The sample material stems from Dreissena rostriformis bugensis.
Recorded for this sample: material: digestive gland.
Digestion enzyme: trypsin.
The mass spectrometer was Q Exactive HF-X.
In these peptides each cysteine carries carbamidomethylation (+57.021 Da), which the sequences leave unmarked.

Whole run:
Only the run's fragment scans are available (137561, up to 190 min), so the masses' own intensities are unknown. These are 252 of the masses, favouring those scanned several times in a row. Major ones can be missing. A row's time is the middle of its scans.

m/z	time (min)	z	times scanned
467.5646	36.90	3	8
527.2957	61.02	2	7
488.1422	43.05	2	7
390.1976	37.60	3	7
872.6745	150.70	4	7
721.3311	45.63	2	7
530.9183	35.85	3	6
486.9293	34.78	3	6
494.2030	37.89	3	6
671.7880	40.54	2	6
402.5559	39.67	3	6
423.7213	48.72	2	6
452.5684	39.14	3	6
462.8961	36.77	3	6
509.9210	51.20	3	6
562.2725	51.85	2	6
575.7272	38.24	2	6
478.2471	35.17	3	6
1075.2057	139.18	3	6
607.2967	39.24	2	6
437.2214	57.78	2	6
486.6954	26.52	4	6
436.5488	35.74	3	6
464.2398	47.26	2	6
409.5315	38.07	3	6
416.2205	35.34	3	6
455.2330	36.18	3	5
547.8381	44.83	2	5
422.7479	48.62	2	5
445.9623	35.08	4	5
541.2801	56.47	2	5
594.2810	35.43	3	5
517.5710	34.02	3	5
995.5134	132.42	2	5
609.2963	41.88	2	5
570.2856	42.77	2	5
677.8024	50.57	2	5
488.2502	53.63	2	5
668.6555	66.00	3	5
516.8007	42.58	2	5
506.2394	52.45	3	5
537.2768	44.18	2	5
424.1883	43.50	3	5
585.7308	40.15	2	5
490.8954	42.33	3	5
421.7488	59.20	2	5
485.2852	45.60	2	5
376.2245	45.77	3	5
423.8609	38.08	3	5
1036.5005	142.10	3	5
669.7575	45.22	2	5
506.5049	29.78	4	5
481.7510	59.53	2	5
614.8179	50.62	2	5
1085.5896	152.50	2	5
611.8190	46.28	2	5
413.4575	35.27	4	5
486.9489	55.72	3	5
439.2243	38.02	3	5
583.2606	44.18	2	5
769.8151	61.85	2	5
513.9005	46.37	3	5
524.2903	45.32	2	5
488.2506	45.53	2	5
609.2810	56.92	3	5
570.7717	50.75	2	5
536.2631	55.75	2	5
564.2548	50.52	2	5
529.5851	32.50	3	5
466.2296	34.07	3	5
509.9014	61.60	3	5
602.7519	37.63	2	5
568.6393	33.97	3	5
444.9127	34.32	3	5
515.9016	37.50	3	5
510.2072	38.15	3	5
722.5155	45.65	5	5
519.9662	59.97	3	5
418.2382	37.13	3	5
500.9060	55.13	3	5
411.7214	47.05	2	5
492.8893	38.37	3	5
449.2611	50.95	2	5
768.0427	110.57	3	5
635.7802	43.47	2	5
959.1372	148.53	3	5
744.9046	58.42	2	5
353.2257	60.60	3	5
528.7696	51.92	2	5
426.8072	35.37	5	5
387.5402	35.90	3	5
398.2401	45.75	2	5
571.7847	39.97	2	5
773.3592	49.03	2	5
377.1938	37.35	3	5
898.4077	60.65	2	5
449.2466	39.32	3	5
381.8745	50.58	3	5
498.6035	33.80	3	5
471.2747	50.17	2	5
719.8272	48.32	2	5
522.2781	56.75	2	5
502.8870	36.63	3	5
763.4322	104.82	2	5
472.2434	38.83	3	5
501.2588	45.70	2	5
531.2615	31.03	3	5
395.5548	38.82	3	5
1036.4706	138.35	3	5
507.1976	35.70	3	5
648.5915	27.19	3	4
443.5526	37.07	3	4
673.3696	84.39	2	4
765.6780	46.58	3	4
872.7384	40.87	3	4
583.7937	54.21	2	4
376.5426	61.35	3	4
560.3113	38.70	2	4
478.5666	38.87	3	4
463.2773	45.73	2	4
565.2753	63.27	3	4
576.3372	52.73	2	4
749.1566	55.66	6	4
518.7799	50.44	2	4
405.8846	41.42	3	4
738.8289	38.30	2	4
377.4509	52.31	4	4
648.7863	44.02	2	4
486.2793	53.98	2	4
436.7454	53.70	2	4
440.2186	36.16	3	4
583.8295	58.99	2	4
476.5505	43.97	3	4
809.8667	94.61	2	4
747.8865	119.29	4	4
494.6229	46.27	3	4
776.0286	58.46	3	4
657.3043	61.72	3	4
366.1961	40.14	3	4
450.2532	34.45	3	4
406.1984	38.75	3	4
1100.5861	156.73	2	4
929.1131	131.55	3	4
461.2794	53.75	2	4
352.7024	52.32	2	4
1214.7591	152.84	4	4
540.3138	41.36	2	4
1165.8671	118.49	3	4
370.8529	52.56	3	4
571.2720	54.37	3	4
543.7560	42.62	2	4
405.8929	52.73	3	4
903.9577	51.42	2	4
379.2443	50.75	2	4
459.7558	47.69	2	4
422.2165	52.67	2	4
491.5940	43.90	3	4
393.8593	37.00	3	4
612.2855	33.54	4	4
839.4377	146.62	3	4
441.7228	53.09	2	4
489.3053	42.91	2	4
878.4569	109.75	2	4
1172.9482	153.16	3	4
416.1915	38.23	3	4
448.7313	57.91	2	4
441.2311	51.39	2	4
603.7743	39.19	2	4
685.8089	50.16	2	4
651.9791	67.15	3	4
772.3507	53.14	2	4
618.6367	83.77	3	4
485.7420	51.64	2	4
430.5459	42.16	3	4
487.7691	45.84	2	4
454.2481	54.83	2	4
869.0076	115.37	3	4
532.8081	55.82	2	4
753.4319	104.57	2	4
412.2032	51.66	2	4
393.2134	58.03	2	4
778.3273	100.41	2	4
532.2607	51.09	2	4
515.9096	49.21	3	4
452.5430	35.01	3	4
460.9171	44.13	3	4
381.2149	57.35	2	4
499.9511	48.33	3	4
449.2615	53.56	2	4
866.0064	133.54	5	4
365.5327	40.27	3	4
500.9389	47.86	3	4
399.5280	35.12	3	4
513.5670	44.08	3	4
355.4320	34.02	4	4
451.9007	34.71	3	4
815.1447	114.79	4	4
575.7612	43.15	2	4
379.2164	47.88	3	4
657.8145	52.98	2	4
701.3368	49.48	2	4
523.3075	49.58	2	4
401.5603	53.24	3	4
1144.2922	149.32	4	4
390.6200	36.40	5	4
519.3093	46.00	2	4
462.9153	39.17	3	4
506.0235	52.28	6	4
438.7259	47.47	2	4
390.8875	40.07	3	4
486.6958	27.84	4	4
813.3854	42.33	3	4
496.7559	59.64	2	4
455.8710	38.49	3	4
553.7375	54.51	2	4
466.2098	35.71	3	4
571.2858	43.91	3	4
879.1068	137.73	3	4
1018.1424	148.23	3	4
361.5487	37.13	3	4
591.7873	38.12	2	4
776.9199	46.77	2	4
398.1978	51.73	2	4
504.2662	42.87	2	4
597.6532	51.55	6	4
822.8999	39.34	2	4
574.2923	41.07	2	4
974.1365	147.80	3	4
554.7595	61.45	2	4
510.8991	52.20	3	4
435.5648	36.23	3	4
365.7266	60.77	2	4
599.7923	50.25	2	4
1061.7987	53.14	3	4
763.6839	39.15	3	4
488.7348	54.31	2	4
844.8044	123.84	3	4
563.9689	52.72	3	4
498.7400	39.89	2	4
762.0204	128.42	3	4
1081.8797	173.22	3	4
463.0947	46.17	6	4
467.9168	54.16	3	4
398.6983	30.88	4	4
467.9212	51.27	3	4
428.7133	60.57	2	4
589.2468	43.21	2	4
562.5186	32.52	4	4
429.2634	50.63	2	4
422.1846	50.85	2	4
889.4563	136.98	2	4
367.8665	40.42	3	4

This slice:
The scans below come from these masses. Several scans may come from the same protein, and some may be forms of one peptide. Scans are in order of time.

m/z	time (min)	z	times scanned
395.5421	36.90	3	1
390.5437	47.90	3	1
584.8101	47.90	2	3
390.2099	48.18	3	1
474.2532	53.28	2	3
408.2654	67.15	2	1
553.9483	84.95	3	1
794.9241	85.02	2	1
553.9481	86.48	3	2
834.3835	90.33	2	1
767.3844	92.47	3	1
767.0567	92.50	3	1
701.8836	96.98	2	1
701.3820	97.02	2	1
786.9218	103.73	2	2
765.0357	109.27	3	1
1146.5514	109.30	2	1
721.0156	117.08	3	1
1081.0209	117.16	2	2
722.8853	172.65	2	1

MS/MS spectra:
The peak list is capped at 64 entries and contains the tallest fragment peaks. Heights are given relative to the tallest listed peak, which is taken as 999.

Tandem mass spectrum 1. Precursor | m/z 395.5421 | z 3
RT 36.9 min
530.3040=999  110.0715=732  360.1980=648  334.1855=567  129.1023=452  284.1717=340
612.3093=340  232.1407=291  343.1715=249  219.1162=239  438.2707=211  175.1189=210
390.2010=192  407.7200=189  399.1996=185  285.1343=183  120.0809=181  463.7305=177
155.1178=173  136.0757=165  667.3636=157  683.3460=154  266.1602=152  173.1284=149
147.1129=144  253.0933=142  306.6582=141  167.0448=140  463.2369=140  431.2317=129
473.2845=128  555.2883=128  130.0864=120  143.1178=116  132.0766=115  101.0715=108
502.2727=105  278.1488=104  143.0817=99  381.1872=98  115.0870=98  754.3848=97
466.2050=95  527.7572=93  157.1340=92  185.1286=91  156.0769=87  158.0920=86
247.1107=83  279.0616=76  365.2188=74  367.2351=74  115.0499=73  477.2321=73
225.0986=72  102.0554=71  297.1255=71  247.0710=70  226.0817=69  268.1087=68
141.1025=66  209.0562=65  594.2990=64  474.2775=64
Ion assignments: H immonium at 110.0715; y1-H2O at 129.1023; y1-NH3 at 130.0864; y1 at 147.1129; a2 at 219.1162; b2 at 247.1107; y2-H2O at 266.1602; y5++ at 278.1488; y2 at 284.1717; y6++ at 306.6582; b3 at 360.1980; b4-CH4SO at 367.2351; y3-H2O at 381.1872; y3 at 399.1996; b4 at 431.2317; b5-CH4SO at 438.2707; a5 at 474.2775; b5 at 502.2727; y5 at 555.2883; y6-H2O at 594.2990; y6 at 612.3093; y7 at 683.3460; y8 at 754.3848
Rank 1: M[Oxidation]VLAAAGGVDHK
Confidence in the match: near certain

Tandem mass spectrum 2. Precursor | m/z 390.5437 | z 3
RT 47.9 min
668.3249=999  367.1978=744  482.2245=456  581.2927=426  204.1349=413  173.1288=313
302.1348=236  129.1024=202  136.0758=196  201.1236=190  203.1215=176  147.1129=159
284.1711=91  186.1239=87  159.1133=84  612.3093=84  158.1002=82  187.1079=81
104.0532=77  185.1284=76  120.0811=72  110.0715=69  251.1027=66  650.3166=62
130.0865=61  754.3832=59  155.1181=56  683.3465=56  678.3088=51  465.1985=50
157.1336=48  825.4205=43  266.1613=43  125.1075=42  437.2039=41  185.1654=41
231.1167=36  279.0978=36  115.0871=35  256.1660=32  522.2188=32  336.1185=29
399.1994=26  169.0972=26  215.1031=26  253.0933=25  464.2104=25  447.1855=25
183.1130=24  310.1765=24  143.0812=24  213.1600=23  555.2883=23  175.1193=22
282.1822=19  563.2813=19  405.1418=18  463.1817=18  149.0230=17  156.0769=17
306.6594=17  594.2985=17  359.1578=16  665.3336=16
Ion assignments: M immonium at 104.0532; H immonium at 110.0715; y1-H2O at 129.1024; y1-NH3 at 130.0865; y1 at 147.1129; a2 at 203.1215; b2 at 231.1167; y2-H2O at 266.1613; y2 at 284.1711; y6++ at 306.6594; y3 at 399.1994; y5 at 555.2883; y6-H2O at 594.2985; y6 at 612.3093; y7-H2O at 665.3336; y7 at 683.3465; y8 at 754.3832; y9 at 825.4205
Rank 1: MVLAAAGGVDHK selected as M+1
Confidence in the match: near certain

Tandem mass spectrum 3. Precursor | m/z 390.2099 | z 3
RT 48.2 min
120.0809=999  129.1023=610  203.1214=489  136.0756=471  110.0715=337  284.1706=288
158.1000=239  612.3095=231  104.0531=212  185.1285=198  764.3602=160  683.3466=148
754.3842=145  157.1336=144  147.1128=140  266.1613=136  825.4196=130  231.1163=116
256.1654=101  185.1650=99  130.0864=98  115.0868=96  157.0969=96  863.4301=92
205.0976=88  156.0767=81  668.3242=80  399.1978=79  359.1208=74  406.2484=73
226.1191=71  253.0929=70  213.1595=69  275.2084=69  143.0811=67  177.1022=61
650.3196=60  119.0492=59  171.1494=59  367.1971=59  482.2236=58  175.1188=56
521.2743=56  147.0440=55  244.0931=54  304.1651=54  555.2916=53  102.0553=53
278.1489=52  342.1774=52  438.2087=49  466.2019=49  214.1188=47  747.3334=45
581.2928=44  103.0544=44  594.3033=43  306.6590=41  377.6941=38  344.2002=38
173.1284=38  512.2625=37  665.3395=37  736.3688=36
Compared with scan 1, this peptide measures about 16.00 Da lighter. Shared peaks include that scan's y2, y3, y5, y5++, y6, y6++, y7 and y8. Shifted by that mass: that scan's b2 to 231.1163, b3 to 344.2002.
Ion assignments: M immonium at 104.0531; H immonium at 110.0715; y1-H2O at 129.1023; y1-NH3 at 130.0864; y1 at 147.1128; a2 at 203.1214; internal-AAA at 214.1188; b2 at 231.1163; internal-LAA at 256.1654; y2-H2O at 266.1613; y5++ at 278.1489; y2 at 284.1706; y6++ at 306.6590; y7++ at 342.1774; b3 at 344.2002; y8++ at 377.6941; y3 at 399.1978; y5 at 555.2916; y6-H2O at 594.3033; y6 at 612.3095; y7-H2O at 665.3395; y7 at 683.3466; y8-H2O at 736.3688; y8 at 754.3842; y9 at 825.4196
Rank 1: MVLAAAGGVDHK
Confidence in the match: near certain
Further peaks fit a co-eluting peptide: FGVVNEDMKK [z=3] - b2 at 205.0976; y2 at 275.2084; b3 at 304.1651; y3 at 406.2484; y4 at 521.2743; y5 at 650.3196; y6 at 764.3602; y7 at 863.4301

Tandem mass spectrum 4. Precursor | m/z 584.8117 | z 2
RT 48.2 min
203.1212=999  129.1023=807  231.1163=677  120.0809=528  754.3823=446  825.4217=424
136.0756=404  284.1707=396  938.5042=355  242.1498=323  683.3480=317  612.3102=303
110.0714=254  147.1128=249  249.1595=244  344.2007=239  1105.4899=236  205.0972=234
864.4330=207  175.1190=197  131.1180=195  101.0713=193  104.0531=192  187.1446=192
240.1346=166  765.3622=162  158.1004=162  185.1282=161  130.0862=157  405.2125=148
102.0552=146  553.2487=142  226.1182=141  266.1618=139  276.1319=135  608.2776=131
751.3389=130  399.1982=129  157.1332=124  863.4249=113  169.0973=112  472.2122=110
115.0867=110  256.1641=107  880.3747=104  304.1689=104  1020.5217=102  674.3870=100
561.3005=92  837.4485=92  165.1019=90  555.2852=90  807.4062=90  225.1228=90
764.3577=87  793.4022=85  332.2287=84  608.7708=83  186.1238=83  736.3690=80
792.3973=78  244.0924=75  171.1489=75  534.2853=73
The same neutral mass as scan 3, in a different charge state and at about the same time. The peaks in common include that scan's y1, y2, y3, y5, y6, y7, y8 and y9.
Ion assignments: M immonium at 104.0531; H immonium at 110.0714; y1-H2O at 129.1023; y1-NH3 at 130.0862; y1 at 147.1128; internal-LA-CO at 157.1332; internal-LA at 185.1282; a2 at 203.1212; b2 at 231.1163; internal-LAA at 256.1641; y2-H2O at 266.1618; y2 at 284.1707; b3 at 344.2007; y3 at 399.1982; y5 at 555.2852; y6 at 612.3102; y7 at 683.3480; y8-H2O at 736.3690; y8 at 754.3823; y9-H2O at 807.4062; y9 at 825.4217; y10 at 938.5042
Rank 1: MVLAAAGGVDHK
Confidence in the match: near certain

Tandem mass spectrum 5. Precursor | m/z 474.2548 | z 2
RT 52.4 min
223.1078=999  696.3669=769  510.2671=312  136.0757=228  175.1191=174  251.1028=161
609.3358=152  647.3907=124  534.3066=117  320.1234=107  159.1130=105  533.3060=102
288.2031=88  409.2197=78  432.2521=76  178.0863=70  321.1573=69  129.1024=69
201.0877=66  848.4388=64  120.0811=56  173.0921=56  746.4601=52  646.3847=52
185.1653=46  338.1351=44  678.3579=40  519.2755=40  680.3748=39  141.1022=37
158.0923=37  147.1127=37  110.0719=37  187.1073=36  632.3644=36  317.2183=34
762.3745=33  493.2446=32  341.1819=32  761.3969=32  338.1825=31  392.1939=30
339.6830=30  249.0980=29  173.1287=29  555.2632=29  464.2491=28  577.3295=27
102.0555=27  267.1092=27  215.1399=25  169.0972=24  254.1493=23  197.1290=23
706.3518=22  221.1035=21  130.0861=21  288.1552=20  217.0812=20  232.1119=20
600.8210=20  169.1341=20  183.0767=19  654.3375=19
Ion assignments: E immonium at 102.0555; y1-H2O at 129.1024; y1-NH3 at 130.0861; y1 at 147.1127; a2 at 159.1130; b2-H2O at 169.0972; b2 at 187.1073; a3 at 288.1552; y3 at 317.2183; y4 at 432.2521; y5 at 519.2755; y6 at 632.3644; y7 at 761.3969; y8 at 848.4388
Rank 1: VSELSN[Deamidated]GLK
Confidence in the match: very likely

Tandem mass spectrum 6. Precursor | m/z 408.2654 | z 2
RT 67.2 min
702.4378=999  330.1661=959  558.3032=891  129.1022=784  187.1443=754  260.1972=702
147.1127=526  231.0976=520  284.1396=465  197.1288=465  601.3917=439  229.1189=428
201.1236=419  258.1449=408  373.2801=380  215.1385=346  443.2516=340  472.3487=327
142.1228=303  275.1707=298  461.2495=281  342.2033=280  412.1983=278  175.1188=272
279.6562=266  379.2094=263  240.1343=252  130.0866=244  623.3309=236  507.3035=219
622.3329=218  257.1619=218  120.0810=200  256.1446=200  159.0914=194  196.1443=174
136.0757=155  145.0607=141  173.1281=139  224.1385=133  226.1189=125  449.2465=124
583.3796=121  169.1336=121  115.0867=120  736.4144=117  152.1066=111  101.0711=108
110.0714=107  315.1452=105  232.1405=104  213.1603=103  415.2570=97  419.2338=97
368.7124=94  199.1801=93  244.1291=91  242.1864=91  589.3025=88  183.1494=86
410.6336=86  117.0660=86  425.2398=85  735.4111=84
Ion assignments: y1-H2O at 129.1022; y1-NH3 at 130.0866; y1 at 147.1127; a2 at 187.1443; b2-H2O at 197.1288; b2 at 215.1385; y2-H2O at 242.1864; y2 at 260.1972; internal-TEV at 330.1661; internal-EVL at 342.2033; y3 at 373.2801; a4 at 415.2570; b4-H2O at 425.2398; b4 at 443.2516; y4 at 472.3487; y5-H2O at 583.3796; y5 at 601.3917; y6 at 702.4378
Rank 1: LTEVLLK
Confidence in the match: near certain

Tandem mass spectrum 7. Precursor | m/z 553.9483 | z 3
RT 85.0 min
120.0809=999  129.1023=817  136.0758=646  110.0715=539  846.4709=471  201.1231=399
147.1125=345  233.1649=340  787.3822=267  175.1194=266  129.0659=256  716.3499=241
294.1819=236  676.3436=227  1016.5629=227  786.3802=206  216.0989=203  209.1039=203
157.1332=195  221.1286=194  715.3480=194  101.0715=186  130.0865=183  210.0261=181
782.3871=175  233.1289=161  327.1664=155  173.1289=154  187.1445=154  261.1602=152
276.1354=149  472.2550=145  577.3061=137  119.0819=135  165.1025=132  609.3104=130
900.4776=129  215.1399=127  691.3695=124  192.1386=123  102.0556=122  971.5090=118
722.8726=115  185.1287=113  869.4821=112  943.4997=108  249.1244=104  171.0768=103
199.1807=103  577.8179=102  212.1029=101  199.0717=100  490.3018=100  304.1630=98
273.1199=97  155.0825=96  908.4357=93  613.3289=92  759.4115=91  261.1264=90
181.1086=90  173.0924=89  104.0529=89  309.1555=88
Ion assignments: E immonium at 102.0556; M immonium at 104.0529; H immonium at 110.0715; F immonium at 120.0809; y1-H2O at 129.1023; y1-NH3 at 130.0865; y1 at 147.1125; b2-NH3 at 199.0717; b2 at 216.0989; b3 at 273.1199; y2 at 294.1819; y4-CH4SO at 490.3018; y9++ at 609.3104; y5 at 691.3695; y12++ at 722.8726; y8-CH4SO at 1016.5629
Rank 1: TNGVAHFLEHM[Oxidation]IFK
Confidence in the match: very likely

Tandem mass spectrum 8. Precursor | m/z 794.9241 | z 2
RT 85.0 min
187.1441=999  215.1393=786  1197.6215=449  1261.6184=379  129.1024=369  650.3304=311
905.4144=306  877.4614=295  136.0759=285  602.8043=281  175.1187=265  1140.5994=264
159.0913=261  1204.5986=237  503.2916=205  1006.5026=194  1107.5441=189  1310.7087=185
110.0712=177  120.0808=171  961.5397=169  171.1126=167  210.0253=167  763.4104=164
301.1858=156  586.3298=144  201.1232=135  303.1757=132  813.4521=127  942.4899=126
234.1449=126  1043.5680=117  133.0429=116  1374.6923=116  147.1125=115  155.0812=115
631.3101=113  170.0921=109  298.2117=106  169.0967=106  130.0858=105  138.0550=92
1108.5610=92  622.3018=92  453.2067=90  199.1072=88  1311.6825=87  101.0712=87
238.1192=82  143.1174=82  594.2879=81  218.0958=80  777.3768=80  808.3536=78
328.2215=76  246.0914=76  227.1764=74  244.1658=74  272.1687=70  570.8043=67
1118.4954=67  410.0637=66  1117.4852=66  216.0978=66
Ion assignments: Q immonium at 101.0712; internal-LG-CO at 143.1174; internal-GP at 155.0812; internal-LG at 171.1126; y1 at 175.1187; a2 at 187.1441; internal-PT at 199.1072; internal-SI at 201.1232; b2 at 215.1393; internal-IL at 227.1764; y2 at 303.1757; b3 at 328.2215; y4 at 503.2916; y10-CH4SO++ at 570.8043; y5-CH4SO at 586.3298; y10-NH3++ at 594.2879; y10++ at 602.8043; y11-H2O++ at 622.3018; y11++ at 631.3101; y5 at 650.3304; y6 at 763.4104; y7-CH4SO at 813.4521; y7 at 877.4614; y8 at 1006.5026; y9 at 1107.5441; y10-CH4SO at 1140.5994; y11-CH4SO at 1197.6215; y10 at 1204.5986; y11 at 1261.6184; y12-CH4SO at 1310.7087; y12 at 1374.6923
Rank 1: TILGPTENIM[Oxidation]SIQR
Confidence in the match: near certain

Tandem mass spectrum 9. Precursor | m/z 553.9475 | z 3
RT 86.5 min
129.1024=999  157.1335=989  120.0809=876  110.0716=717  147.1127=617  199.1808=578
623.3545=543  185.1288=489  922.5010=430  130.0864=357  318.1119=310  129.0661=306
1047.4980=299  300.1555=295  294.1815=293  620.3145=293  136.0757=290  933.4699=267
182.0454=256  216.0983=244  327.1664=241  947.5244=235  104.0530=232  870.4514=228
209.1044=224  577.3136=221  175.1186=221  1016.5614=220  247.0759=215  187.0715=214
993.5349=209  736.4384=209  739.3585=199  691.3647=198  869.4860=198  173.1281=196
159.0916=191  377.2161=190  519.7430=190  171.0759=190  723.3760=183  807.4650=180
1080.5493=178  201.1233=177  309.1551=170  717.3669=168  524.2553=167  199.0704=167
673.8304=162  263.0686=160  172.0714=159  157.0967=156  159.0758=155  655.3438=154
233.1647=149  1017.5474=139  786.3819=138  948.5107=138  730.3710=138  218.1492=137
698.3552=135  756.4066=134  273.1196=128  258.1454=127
The same precursor as scan 7, but 2 min later. Recurring here: that scan's b2, b3, y1, y2 and y5.
Ion assignments: M immonium at 104.0530; H immonium at 110.0716; F immonium at 120.0809; y1-H2O at 129.1024; y1-NH3 at 130.0864; y1 at 147.1127; b2-NH3 at 199.0704; b2 at 216.0983; b3 at 273.1196; y2 at 294.1815; y5 at 691.3647; y6-CH4SO at 756.4066; y7-CH4SO at 869.4860; y8-CH4SO at 1016.5614; y8 at 1080.5493
Rank 1: TNGVAHFLEHM[Oxidation]IFK
Confidence in the match: near certain

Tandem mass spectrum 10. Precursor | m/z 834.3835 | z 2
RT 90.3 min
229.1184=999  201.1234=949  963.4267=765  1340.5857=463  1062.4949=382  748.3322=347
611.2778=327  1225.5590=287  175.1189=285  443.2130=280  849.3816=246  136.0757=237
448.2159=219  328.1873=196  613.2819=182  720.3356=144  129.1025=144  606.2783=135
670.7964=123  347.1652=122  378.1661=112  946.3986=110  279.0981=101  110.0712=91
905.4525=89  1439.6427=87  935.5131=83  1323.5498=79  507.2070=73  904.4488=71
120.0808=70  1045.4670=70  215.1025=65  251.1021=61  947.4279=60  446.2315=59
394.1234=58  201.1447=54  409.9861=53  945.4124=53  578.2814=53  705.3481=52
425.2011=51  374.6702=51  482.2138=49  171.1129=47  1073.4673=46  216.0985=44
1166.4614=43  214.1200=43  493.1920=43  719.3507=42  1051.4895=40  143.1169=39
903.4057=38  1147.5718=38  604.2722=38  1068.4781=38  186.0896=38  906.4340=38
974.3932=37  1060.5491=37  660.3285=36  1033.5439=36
Ion assignments: H immonium at 110.0712; Y immonium at 136.0757; y1 at 175.1189; a2 at 201.1234; internal-VN at 214.1200; internal-VD at 215.1025; internal-NT at 216.0985; b2 at 229.1184; internal-DY-CO at 251.1021; internal-DY at 279.0981; b3 at 328.1873; y3 at 347.1652; internal-VDY at 378.1661; y7++ at 425.2011; b4 at 443.2130; y4 at 448.2159; y8++ at 482.2138; a5 at 578.2814; y10-H2O++ at 604.2722; b5 at 606.2783; y5 at 611.2778; y10++ at 613.2819; y11++ at 670.7964; b6 at 705.3481; y12++ at 720.3356; y6 at 748.3322; y7 at 849.3816; b8-NH3 at 903.4057; y8-H2O at 945.4124; y8-NH3 at 946.3986; y8 at 963.4267; y9-NH3 at 1045.4670; y9 at 1062.4949; y10 at 1225.5590; y11-NH3 at 1323.5498; y11 at 1340.5857; y12 at 1439.6427
Rank 1: DLVDYVNTHYTGDR
Confidence in the match: near certain

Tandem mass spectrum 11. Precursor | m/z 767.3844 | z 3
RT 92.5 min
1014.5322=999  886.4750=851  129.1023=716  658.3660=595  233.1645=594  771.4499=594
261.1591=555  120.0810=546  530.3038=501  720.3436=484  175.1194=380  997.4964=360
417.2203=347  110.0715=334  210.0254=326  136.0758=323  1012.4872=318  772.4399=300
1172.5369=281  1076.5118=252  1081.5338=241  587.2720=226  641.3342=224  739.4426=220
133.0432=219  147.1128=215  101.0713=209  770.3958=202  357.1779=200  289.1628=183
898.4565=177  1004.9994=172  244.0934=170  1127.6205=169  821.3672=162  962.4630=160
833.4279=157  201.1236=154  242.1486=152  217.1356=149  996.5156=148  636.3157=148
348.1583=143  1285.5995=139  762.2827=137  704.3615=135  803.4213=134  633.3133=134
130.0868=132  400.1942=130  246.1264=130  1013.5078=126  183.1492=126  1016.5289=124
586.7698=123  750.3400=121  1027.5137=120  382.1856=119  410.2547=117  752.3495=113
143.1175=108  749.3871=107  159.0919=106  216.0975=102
Ion assignments: Q immonium at 101.0713; H immonium at 110.0715; F immonium at 120.0810; C(cam) immonium at 133.0432; y1 at 175.1194; internal-QD-CO at 216.0975; a2 at 233.1645; internal-IQ at 242.1486; internal-QD at 244.0934; b2 at 261.1591; y2 at 289.1628; internal-IQD at 357.1779; y3-NH3 at 400.1942; y3 at 417.2203; y4 at 530.3038; b9++ at 586.7698; b9++ iso1 at 587.2720; y5-NH3 at 641.3342; y5 at 658.3660; b6 at 770.3958; y6 at 771.4499; y7 at 886.4750; b7 at 898.4565; y8-H2O at 996.5156; y8-NH3 at 997.4964; b8 at 1012.4872; y8 at 1014.5322; y9 at 1127.6205; b9 at 1172.5369; b10 at 1285.5995
Rank 1: LFIMHQQNCIQDLQIQNR selected as M+1
Confidence in the match: near certain

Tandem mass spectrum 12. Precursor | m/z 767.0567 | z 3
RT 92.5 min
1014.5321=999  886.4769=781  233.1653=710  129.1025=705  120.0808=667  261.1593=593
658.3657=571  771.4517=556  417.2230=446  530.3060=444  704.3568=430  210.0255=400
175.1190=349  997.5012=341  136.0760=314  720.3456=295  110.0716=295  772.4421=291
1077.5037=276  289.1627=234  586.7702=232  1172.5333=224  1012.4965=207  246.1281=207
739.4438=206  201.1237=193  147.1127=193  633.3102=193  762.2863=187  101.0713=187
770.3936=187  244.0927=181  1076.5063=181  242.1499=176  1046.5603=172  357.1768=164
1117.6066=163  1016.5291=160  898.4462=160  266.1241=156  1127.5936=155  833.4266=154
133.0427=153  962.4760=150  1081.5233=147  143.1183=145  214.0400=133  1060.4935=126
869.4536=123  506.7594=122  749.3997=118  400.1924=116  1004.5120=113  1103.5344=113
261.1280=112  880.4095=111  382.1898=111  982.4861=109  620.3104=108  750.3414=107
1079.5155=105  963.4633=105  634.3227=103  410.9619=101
Ion assignments: Q immonium at 101.0713; H immonium at 110.0716; F immonium at 120.0808; C(cam) immonium at 133.0427; y1 at 175.1190; a2 at 233.1653; internal-IQ at 242.1499; internal-QD at 244.0927; b2 at 261.1593; internal-HQ at 266.1241; y2 at 289.1627; internal-IQD at 357.1768; internal-IMH at 382.1898; y3-NH3 at 400.1924; y3 at 417.2230; b8++ at 506.7594; y4 at 530.3060; b9++ at 586.7702; y5 at 658.3657; b6 at 770.3936; y6 at 771.4517; y7-NH3 at 869.4536; y7 at 886.4769; b7 at 898.4462; y15++ at 963.4633; y8-NH3 at 997.5012; b8 at 1012.4965; y8 at 1014.5321; b9 at 1172.5333
Rank 1: LFIMHQQNCIQDLQIQNR
Confidence in the match: very likely

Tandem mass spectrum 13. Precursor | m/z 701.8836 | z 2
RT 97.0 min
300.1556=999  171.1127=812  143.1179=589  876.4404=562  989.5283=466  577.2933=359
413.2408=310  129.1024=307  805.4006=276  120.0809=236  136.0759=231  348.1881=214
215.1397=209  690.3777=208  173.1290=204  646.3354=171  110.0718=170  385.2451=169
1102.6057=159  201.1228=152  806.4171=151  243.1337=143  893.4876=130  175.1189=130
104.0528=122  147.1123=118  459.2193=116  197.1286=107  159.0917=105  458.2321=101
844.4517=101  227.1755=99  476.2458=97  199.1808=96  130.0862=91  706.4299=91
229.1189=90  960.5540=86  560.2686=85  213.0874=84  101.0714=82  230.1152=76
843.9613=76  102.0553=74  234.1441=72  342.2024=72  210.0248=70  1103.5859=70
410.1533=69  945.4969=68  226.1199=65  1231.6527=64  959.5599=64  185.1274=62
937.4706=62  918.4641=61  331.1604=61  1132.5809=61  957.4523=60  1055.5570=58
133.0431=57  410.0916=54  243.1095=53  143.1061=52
Ion assignments: Q immonium at 101.0714; E immonium at 102.0553; y1-H2O at 129.1024; y1-NH3 at 130.0862; a2 at 143.1179; y1 at 147.1123; b2 at 171.1127; internal-LA at 185.1274; internal-IT-H2O at 197.1286; internal-IL-CO at 199.1808; internal-VE-CO at 201.1228; internal-IT at 215.1397; internal-IL at 227.1755; internal-VE at 229.1189; internal-TQ at 230.1152; y2 at 234.1441; internal-QN at 243.1095; internal-EI at 243.1337; b3 at 300.1556; y3-NH3 at 331.1604; internal-VEI at 342.2024; y3 at 348.1881; a4 at 385.2451; b4 at 413.2408; y4-H2O at 458.2321; y4-NH3 at 459.2193; y4 at 476.2458; y5-NH3 at 560.2686; y5 at 577.2933; y6 at 690.3777; y7 at 805.4006; y8 at 876.4404; y9 at 989.5283; y10 at 1102.6057; y11 at 1231.6527
Rank 1: AVEILADITQNSK selected as M+1
Confidence in the match: near certain

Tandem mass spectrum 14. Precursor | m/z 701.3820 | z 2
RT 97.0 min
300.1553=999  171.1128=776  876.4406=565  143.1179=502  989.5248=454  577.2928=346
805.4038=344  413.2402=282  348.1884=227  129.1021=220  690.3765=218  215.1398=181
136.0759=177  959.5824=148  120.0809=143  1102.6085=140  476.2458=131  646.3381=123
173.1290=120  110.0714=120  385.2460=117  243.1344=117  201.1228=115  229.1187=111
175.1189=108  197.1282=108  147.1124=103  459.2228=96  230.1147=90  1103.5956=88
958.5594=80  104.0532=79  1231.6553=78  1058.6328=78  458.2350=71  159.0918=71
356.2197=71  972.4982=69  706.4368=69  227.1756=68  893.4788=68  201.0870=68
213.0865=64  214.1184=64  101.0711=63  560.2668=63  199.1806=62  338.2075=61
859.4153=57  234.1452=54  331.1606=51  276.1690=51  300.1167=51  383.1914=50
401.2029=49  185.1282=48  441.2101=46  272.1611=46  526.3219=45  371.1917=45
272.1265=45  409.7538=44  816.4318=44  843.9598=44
Ion assignments: Q immonium at 101.0711; y1-H2O at 129.1021; a2 at 143.1179; y1 at 147.1124; b2 at 171.1128; internal-LA at 185.1282; internal-IT-H2O at 197.1282; internal-IL-CO at 199.1806; internal-VE-CO at 201.1228; internal-IT at 215.1398; internal-IL at 227.1756; internal-VE at 229.1187; internal-TQ at 230.1147; y2 at 234.1452; internal-EI at 243.1344; a3 at 272.1611; b3 at 300.1553; y3-NH3 at 331.1606; internal-EIL-H2O at 338.2075; y3 at 348.1884; internal-EIL at 356.2197; a4 at 385.2460; internal-ADIT at 401.2029; b4 at 413.2402; y4-H2O at 458.2350; y4-NH3 at 459.2228; y4 at 476.2458; b5 at 526.3219; y5-NH3 at 560.2668; y5 at 577.2928; y6 at 690.3765; y7 at 805.4038; y8-NH3 at 859.4153; y8 at 876.4406; y9-NH3 at 972.4982; y9 at 989.5248; y10 at 1102.6085; y11 at 1231.6553
Rank 1: AVEILADITQNSK
Confidence in the match: near certain

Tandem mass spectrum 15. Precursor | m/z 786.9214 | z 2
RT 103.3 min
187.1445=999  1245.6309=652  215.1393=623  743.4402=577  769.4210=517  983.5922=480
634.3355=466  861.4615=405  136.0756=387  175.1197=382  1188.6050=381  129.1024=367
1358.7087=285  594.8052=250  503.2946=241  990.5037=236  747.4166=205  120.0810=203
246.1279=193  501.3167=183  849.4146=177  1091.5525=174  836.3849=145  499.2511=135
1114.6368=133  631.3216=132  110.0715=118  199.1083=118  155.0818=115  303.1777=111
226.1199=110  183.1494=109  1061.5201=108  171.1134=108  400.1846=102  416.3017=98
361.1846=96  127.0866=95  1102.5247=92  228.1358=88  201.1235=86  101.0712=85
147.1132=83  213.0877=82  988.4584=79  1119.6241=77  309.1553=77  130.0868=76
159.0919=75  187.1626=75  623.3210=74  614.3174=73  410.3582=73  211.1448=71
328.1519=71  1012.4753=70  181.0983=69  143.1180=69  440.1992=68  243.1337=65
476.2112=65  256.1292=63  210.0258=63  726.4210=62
Relative to scan 8, the neutral mass is about 16.01 Da lighter. Recurring here: scan 8's b2, y1, y2 and y4. Moved by the same mass: that scan's y5 to 634.3355, y6 to 747.4166, y7 to 861.4615, y8 to 990.5037, y9 to 1091.5525.
Ion assignments: Q immonium at 101.0712; internal-GP-CO at 127.0866; internal-LG-CO at 143.1180; internal-GP at 155.0818; internal-LG at 171.1134; y1 at 175.1197; internal-PT-H2O at 181.0983; a2 at 187.1445; internal-PT at 199.1083; internal-SI at 201.1235; b2 at 215.1393; internal-NI at 228.1358; internal-GPT at 256.1292; y2 at 303.1777; internal-PTE at 328.1519; y4 at 503.2946; y10++ at 594.8052; y11-H2O++ at 614.3174; y11++ at 623.3210; y5 at 634.3355; y6 at 747.4166; y7 at 861.4615; y8 at 990.5037; y9 at 1091.5525; y10 at 1188.6050; y11 at 1245.6309; y12 at 1358.7087
Rank 1: TILGPTENIMSIQR
Confidence in the match: near certain

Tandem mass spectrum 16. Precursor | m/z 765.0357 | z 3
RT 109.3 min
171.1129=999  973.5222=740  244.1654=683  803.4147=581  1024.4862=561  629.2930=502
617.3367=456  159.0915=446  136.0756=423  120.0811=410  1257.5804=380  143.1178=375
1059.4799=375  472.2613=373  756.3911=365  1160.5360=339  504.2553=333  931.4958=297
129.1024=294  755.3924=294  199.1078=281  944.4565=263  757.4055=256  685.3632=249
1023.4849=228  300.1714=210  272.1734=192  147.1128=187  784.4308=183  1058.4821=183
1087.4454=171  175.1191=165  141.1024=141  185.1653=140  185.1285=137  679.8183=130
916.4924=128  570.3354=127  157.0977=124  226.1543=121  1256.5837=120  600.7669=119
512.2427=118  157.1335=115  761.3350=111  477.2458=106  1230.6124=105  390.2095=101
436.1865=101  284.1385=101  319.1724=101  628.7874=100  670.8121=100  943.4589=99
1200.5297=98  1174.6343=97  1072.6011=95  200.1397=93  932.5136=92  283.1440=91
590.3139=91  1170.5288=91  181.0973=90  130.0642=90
Ion assignments: a2 at 157.1335; W immonium at 159.0915; y1 at 175.1191; b2 at 185.1285; a3 at 244.1654; y3 at 319.1724; y4 at 390.2095; y5 at 504.2553; y6 at 617.3367; b8 at 761.3350; y7 at 803.4147; y8 at 916.4924; y9 at 973.5222
Rank 1: IASESSGEPTCTVGLWINAGSR selected as M+1
Confidence in the match: near certain

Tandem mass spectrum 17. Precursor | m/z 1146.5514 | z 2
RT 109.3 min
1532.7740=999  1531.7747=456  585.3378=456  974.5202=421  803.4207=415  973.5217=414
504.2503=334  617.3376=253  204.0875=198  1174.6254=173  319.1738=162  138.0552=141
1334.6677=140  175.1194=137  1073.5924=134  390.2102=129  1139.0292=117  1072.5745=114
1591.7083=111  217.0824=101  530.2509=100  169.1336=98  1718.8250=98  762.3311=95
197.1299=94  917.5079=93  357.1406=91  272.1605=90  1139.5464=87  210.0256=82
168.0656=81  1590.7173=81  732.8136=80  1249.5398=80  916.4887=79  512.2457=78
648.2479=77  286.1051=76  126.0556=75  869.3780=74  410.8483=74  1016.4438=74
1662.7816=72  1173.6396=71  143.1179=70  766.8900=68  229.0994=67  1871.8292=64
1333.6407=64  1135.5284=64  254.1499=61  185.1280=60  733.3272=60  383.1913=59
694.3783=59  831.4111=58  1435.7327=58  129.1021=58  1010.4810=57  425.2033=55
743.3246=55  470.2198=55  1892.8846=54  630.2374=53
Ion assignments: y1 at 175.1194; b2 at 185.1280; b3-H2O at 254.1499; b3 at 272.1605; y3 at 319.1738; b4-H2O at 383.1913; y4 at 390.2102; b5-H2O at 470.2198; y5 at 504.2503; y6 at 617.3376; b8-H2O at 743.3246; y7 at 803.4207; y8 at 916.4887; y9 at 973.5217; y9 iso1 at 974.5202; y11 at 1173.6396; y14 at 1531.7747
Rank 1: IASESSGEPTCTVGLWINAGSR
Confidence in the match: near certain

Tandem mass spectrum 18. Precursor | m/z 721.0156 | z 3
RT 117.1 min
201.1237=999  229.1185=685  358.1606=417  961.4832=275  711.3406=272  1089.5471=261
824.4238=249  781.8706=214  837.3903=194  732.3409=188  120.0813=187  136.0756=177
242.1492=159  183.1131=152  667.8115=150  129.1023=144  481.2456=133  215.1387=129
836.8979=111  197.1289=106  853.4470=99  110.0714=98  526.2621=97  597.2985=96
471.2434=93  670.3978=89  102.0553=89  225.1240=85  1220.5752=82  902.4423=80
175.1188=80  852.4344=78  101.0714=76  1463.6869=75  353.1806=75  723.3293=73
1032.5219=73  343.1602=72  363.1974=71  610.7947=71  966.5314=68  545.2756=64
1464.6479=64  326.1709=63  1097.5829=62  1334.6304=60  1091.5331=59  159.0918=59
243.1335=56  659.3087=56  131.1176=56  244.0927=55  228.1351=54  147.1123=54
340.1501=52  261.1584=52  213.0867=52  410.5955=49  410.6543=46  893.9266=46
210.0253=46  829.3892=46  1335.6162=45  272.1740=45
Ion assignments: Q immonium at 101.0714; E immonium at 102.0553; H immonium at 110.0714; Y immonium at 136.0756; y1 at 175.1188; a2 at 201.1237; internal-IE-CO at 215.1387; internal-IE-H2O at 225.1240; internal-QV at 228.1351; b2 at 229.1185; internal-LQ at 242.1492; internal-IE at 243.1335; internal-EN at 244.0927; b3-H2O at 340.1501; internal-VEN at 343.1602; b3 at 358.1606; y3 at 363.1974; b4 at 471.2434; y8++ at 481.2456; y4 at 526.2621; y10++ at 545.2756; y5 at 597.2985; y11++ at 610.7947; y12-NH3++ at 659.3087; y12++ at 667.8115; y6 at 711.3406; y13-H2O++ at 723.3293; y13++ at 732.3409; y14++ at 781.8706; y7 at 824.4238; y15-H2O++ at 836.8979; y15-NH3++ at 837.3903; y16-NH3++ at 893.9266; y16++ at 902.4423; y8 at 961.4832; y9 at 1032.5219; y10 at 1089.5471; y11 at 1220.5752; y12 at 1334.6304
Rank 1: DIELQVENMGAHLNAYTSR
Confidence in the match: near certain

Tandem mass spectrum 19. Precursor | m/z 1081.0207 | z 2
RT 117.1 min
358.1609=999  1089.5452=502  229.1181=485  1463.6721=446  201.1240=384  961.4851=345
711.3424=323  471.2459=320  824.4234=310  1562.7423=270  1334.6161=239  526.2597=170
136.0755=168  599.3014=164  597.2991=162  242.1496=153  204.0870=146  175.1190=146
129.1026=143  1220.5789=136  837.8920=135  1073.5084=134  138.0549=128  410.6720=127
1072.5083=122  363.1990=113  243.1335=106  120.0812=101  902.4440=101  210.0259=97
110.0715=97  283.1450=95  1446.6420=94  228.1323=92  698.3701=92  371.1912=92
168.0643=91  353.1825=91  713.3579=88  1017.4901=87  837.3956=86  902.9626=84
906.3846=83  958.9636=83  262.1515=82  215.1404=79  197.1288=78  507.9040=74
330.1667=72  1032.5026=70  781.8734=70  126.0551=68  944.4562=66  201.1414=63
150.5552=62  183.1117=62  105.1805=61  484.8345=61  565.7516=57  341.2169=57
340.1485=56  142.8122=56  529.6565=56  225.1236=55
The same neutral mass as scan 18, at another charge and at about the same time. Shared peaks include that scan's y6, y7, y8, y10, y11, y12, y14++ and y16++.
Ion assignments: H immonium at 110.0715; Y immonium at 136.0755; y1 at 175.1190; a2 at 201.1240; internal-IE-CO at 215.1404; internal-IE-H2O at 225.1236; internal-QV at 228.1323; b2 at 229.1181; internal-LQ at 242.1496; internal-IE at 243.1335; y2 at 262.1515; a3 at 330.1667; b3-H2O at 340.1485; internal-LQV at 341.2169; internal-ELQ-H2O at 353.1825; b3 at 358.1609; y3 at 363.1990; internal-ELQ at 371.1912; b4 at 471.2459; y4 at 526.2597; y5 at 597.2991; b5 at 599.3014; b6 at 698.3701; y6 at 711.3424; y14++ at 781.8734; y7 at 824.4234; y15-NH3++ at 837.3956; y15-NH3++ iso1 at 837.8920; y16++ at 902.4440; y8-NH3 at 944.4562; y8 at 961.4851; b9 at 1072.5083; b9 iso1 at 1073.5084; y10 at 1089.5452; y11 at 1220.5789; y12 at 1334.6161; y13-NH3 at 1446.6420; y13 at 1463.6721; y14 at 1562.7423
Rank 1: DIELQVENMGAHLNAYTSR
Confidence in the match: near certain

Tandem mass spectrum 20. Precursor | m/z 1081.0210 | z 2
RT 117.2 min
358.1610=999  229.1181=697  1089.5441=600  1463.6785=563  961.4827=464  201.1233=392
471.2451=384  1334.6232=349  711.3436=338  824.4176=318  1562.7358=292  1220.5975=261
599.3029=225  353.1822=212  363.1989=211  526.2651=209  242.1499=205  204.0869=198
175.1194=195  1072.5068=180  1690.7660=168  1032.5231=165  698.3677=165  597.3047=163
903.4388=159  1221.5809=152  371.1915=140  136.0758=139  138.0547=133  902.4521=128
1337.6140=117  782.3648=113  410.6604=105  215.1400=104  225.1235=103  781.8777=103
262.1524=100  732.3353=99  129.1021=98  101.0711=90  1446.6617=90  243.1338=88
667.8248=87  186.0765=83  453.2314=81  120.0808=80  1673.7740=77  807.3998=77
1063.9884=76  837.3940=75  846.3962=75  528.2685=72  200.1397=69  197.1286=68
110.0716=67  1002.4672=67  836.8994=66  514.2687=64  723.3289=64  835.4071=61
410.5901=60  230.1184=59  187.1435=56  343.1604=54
Same precursor as scan 19 and at about the same time. The peaks in common include scan 19's y8, y10, y11, y12, y13, y14, y14++ and y16++.
Ion assignments: Q immonium at 101.0711; H immonium at 110.0716; Y immonium at 136.0758; y1 at 175.1194; a2 at 201.1233; internal-IE-CO at 215.1400; internal-IE-H2O at 225.1235; b2 at 229.1181; internal-LQ at 242.1499; internal-IE at 243.1338; y2 at 262.1524; internal-VEN at 343.1604; internal-ELQ-H2O at 353.1822; b3 at 358.1610; y3 at 363.1989; internal-ELQ at 371.1915; b4-H2O at 453.2314; b4 at 471.2451; y4 at 526.2651; y5 at 597.3047; b5 at 599.3029; y12++ at 667.8248; b6 at 698.3677; y6 at 711.3436; y13-H2O++ at 723.3289; y13++ at 732.3353; y14++ at 781.8777; y7-NH3 at 807.3998; y7 at 824.4176; y15-H2O++ at 836.8994; y15-NH3++ at 837.3940; y16++ at 902.4521; y8 at 961.4827; y9 at 1032.5231; b9 at 1072.5068; y10 at 1089.5441; y11 at 1220.5975; y12 at 1334.6232; b12 at 1337.6140; y13-NH3 at 1446.6617; y13 at 1463.6785; y14 at 1562.7358; y15-NH3 at 1673.7740; y15 at 1690.7660
Rank 1: DIELQVENMGAHLNAYTSR
Confidence in the match: near certain

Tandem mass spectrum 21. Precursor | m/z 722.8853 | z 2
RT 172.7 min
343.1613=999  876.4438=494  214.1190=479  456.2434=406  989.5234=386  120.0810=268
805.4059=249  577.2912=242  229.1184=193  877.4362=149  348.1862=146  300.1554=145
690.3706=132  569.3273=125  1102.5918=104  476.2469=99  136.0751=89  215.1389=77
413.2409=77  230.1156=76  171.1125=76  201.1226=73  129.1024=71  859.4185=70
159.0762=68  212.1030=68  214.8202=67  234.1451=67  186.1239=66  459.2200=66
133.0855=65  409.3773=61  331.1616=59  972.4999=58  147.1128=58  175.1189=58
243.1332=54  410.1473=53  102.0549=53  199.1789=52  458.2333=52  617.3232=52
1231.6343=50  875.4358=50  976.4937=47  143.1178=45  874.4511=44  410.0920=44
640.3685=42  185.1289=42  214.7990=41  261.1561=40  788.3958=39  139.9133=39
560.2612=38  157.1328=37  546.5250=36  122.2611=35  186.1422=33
Compared with scan 14, this peptide measures about 43.01 Da heavier. The peaks in common include that scan's y4, y5, y6, y7, y8, y9, y10 and y11. Moved by the same mass: that scan's b2 to 214.1190, b3 to 343.1613, b4 to 456.2434, b5 to 569.3273.
Ion assignments: E immonium at 102.0549; y1-H2O at 129.1024; y1 at 147.1128; internal-LA-CO at 157.1328; internal-LA at 185.1289; a2 at 186.1239; internal-VE-CO at 201.1226; internal-TQ-H2O at 212.1030; b2 at 214.1190; internal-IT at 215.1389; internal-VE at 229.1184; internal-TQ at 230.1156; y2 at 234.1451; internal-EI at 243.1332; internal-LAD at 300.1554; y3-NH3 at 331.1616; b3 at 343.1613; y3 at 348.1862; internal-ILAD at 413.2409; b4 at 456.2434; y4-H2O at 458.2333; y4-NH3 at 459.2200; y4 at 476.2469; y5-NH3 at 560.2612; b5 at 569.3273; y5 at 577.2912; b6 at 640.3685; y6 at 690.3706; y7 at 805.4059; y8-NH3 at 859.4185; y8 at 876.4438; y9-NH3 at 972.4999; y9 at 989.5234; y10 at 1102.5918; y11 at 1231.6343
Rank 1: [Carbamyl]-AVEILADITQNSK
Confidence in the match: very likely

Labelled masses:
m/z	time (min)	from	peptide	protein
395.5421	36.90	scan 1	M[Oxidation]VLAAAGGVDHK	Mitochondrial-processing peptidase subunit beta (A0A9D4JT09)
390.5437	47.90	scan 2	MVLAAAGGVDHK selected as M+1	Mitochondrial-processing peptidase subunit beta (A0A9D4JT09)
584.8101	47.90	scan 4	MVLAAAGGVDHK	Mitochondrial-processing peptidase subunit beta (A0A9D4JT09)
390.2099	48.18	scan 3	MVLAAAGGVDHK	Mitochondrial-processing peptidase subunit beta (A0A9D4JT09)
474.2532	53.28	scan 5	VSELSN[Deamidated]GLK	Mitochondrial-processing peptidase subunit beta (A0A9D4JT09)
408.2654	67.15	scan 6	LTEVLLK	Uncharacterized protein (A0A9D4MX86)
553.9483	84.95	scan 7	TNGVAHFLEHM[Oxidation]IFK	Mitochondrial-processing peptidase subunit beta (A0A9D4JT09)
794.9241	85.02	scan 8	TILGPTENIM[Oxidation]SIQR	Mitochondrial-processing peptidase subunit beta (A0A9D4JT09)
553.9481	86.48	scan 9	TNGVAHFLEHM[Oxidation]IFK	Mitochondrial-processing peptidase subunit beta (A0A9D4JT09)
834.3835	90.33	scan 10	DLVDYVNTHYTGDR	Mitochondrial-processing peptidase subunit beta (A0A9D4JT09)
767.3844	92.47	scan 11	LFIMHQQNCIQDLQIQNR selected as M+1	Uncharacterized protein (A0A9D4MX86)
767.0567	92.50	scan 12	LFIMHQQNCIQDLQIQNR	Uncharacterized protein (A0A9D4MX86)
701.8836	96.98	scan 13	AVEILADITQNSK selected as M+1	Mitochondrial-processing peptidase subunit beta (A0A9D4JT09)
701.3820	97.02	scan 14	AVEILADITQNSK	Mitochondrial-processing peptidase subunit beta (A0A9D4JT09)
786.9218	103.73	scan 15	TILGPTENIMSIQR	Mitochondrial-processing peptidase subunit beta (A0A9D4JT09)
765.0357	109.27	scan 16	IASESSGEPTCTVGLWINAGSR selected as M+1	Mitochondrial-processing peptidase subunit beta (A0A9D4JT09)
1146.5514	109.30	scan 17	IASESSGEPTCTVGLWINAGSR	Mitochondrial-processing peptidase subunit beta (A0A9D4JT09)
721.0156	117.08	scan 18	DIELQVENMGAHLNAYTSR	Mitochondrial-processing peptidase subunit beta (A0A9D4JT09)
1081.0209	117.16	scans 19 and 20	DIELQVENMGAHLNAYTSR	Mitochondrial-processing peptidase subunit beta (A0A9D4JT09)
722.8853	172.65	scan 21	[Carbamyl]-AVEILADITQNSK	Mitochondrial-processing peptidase subunit beta (A0A9D4JT09)

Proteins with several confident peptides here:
- Scans 1, 2, 3, 4, 5, 7, 8, 9, 10, 13, 14, 15, 16, 17, 18, 19, 20 and 21: 8 peptides of Mitochondrial-processing peptidase subunit beta (DPMN_120797, A0A9D4JT09, Dreissena polymorpha). These scans cover residues 51-81, 87-100, 109-127, 144-156, 201-214 and 216-241 of its 352 residues.
- Scans 6, 11 and 12: 2 peptides of Uncharacterized protein (DPMN_007838, A0A9D4MX86, Dreissena polymorpha). These scans cover residues 495-501 and 525-542 of its 595 residues.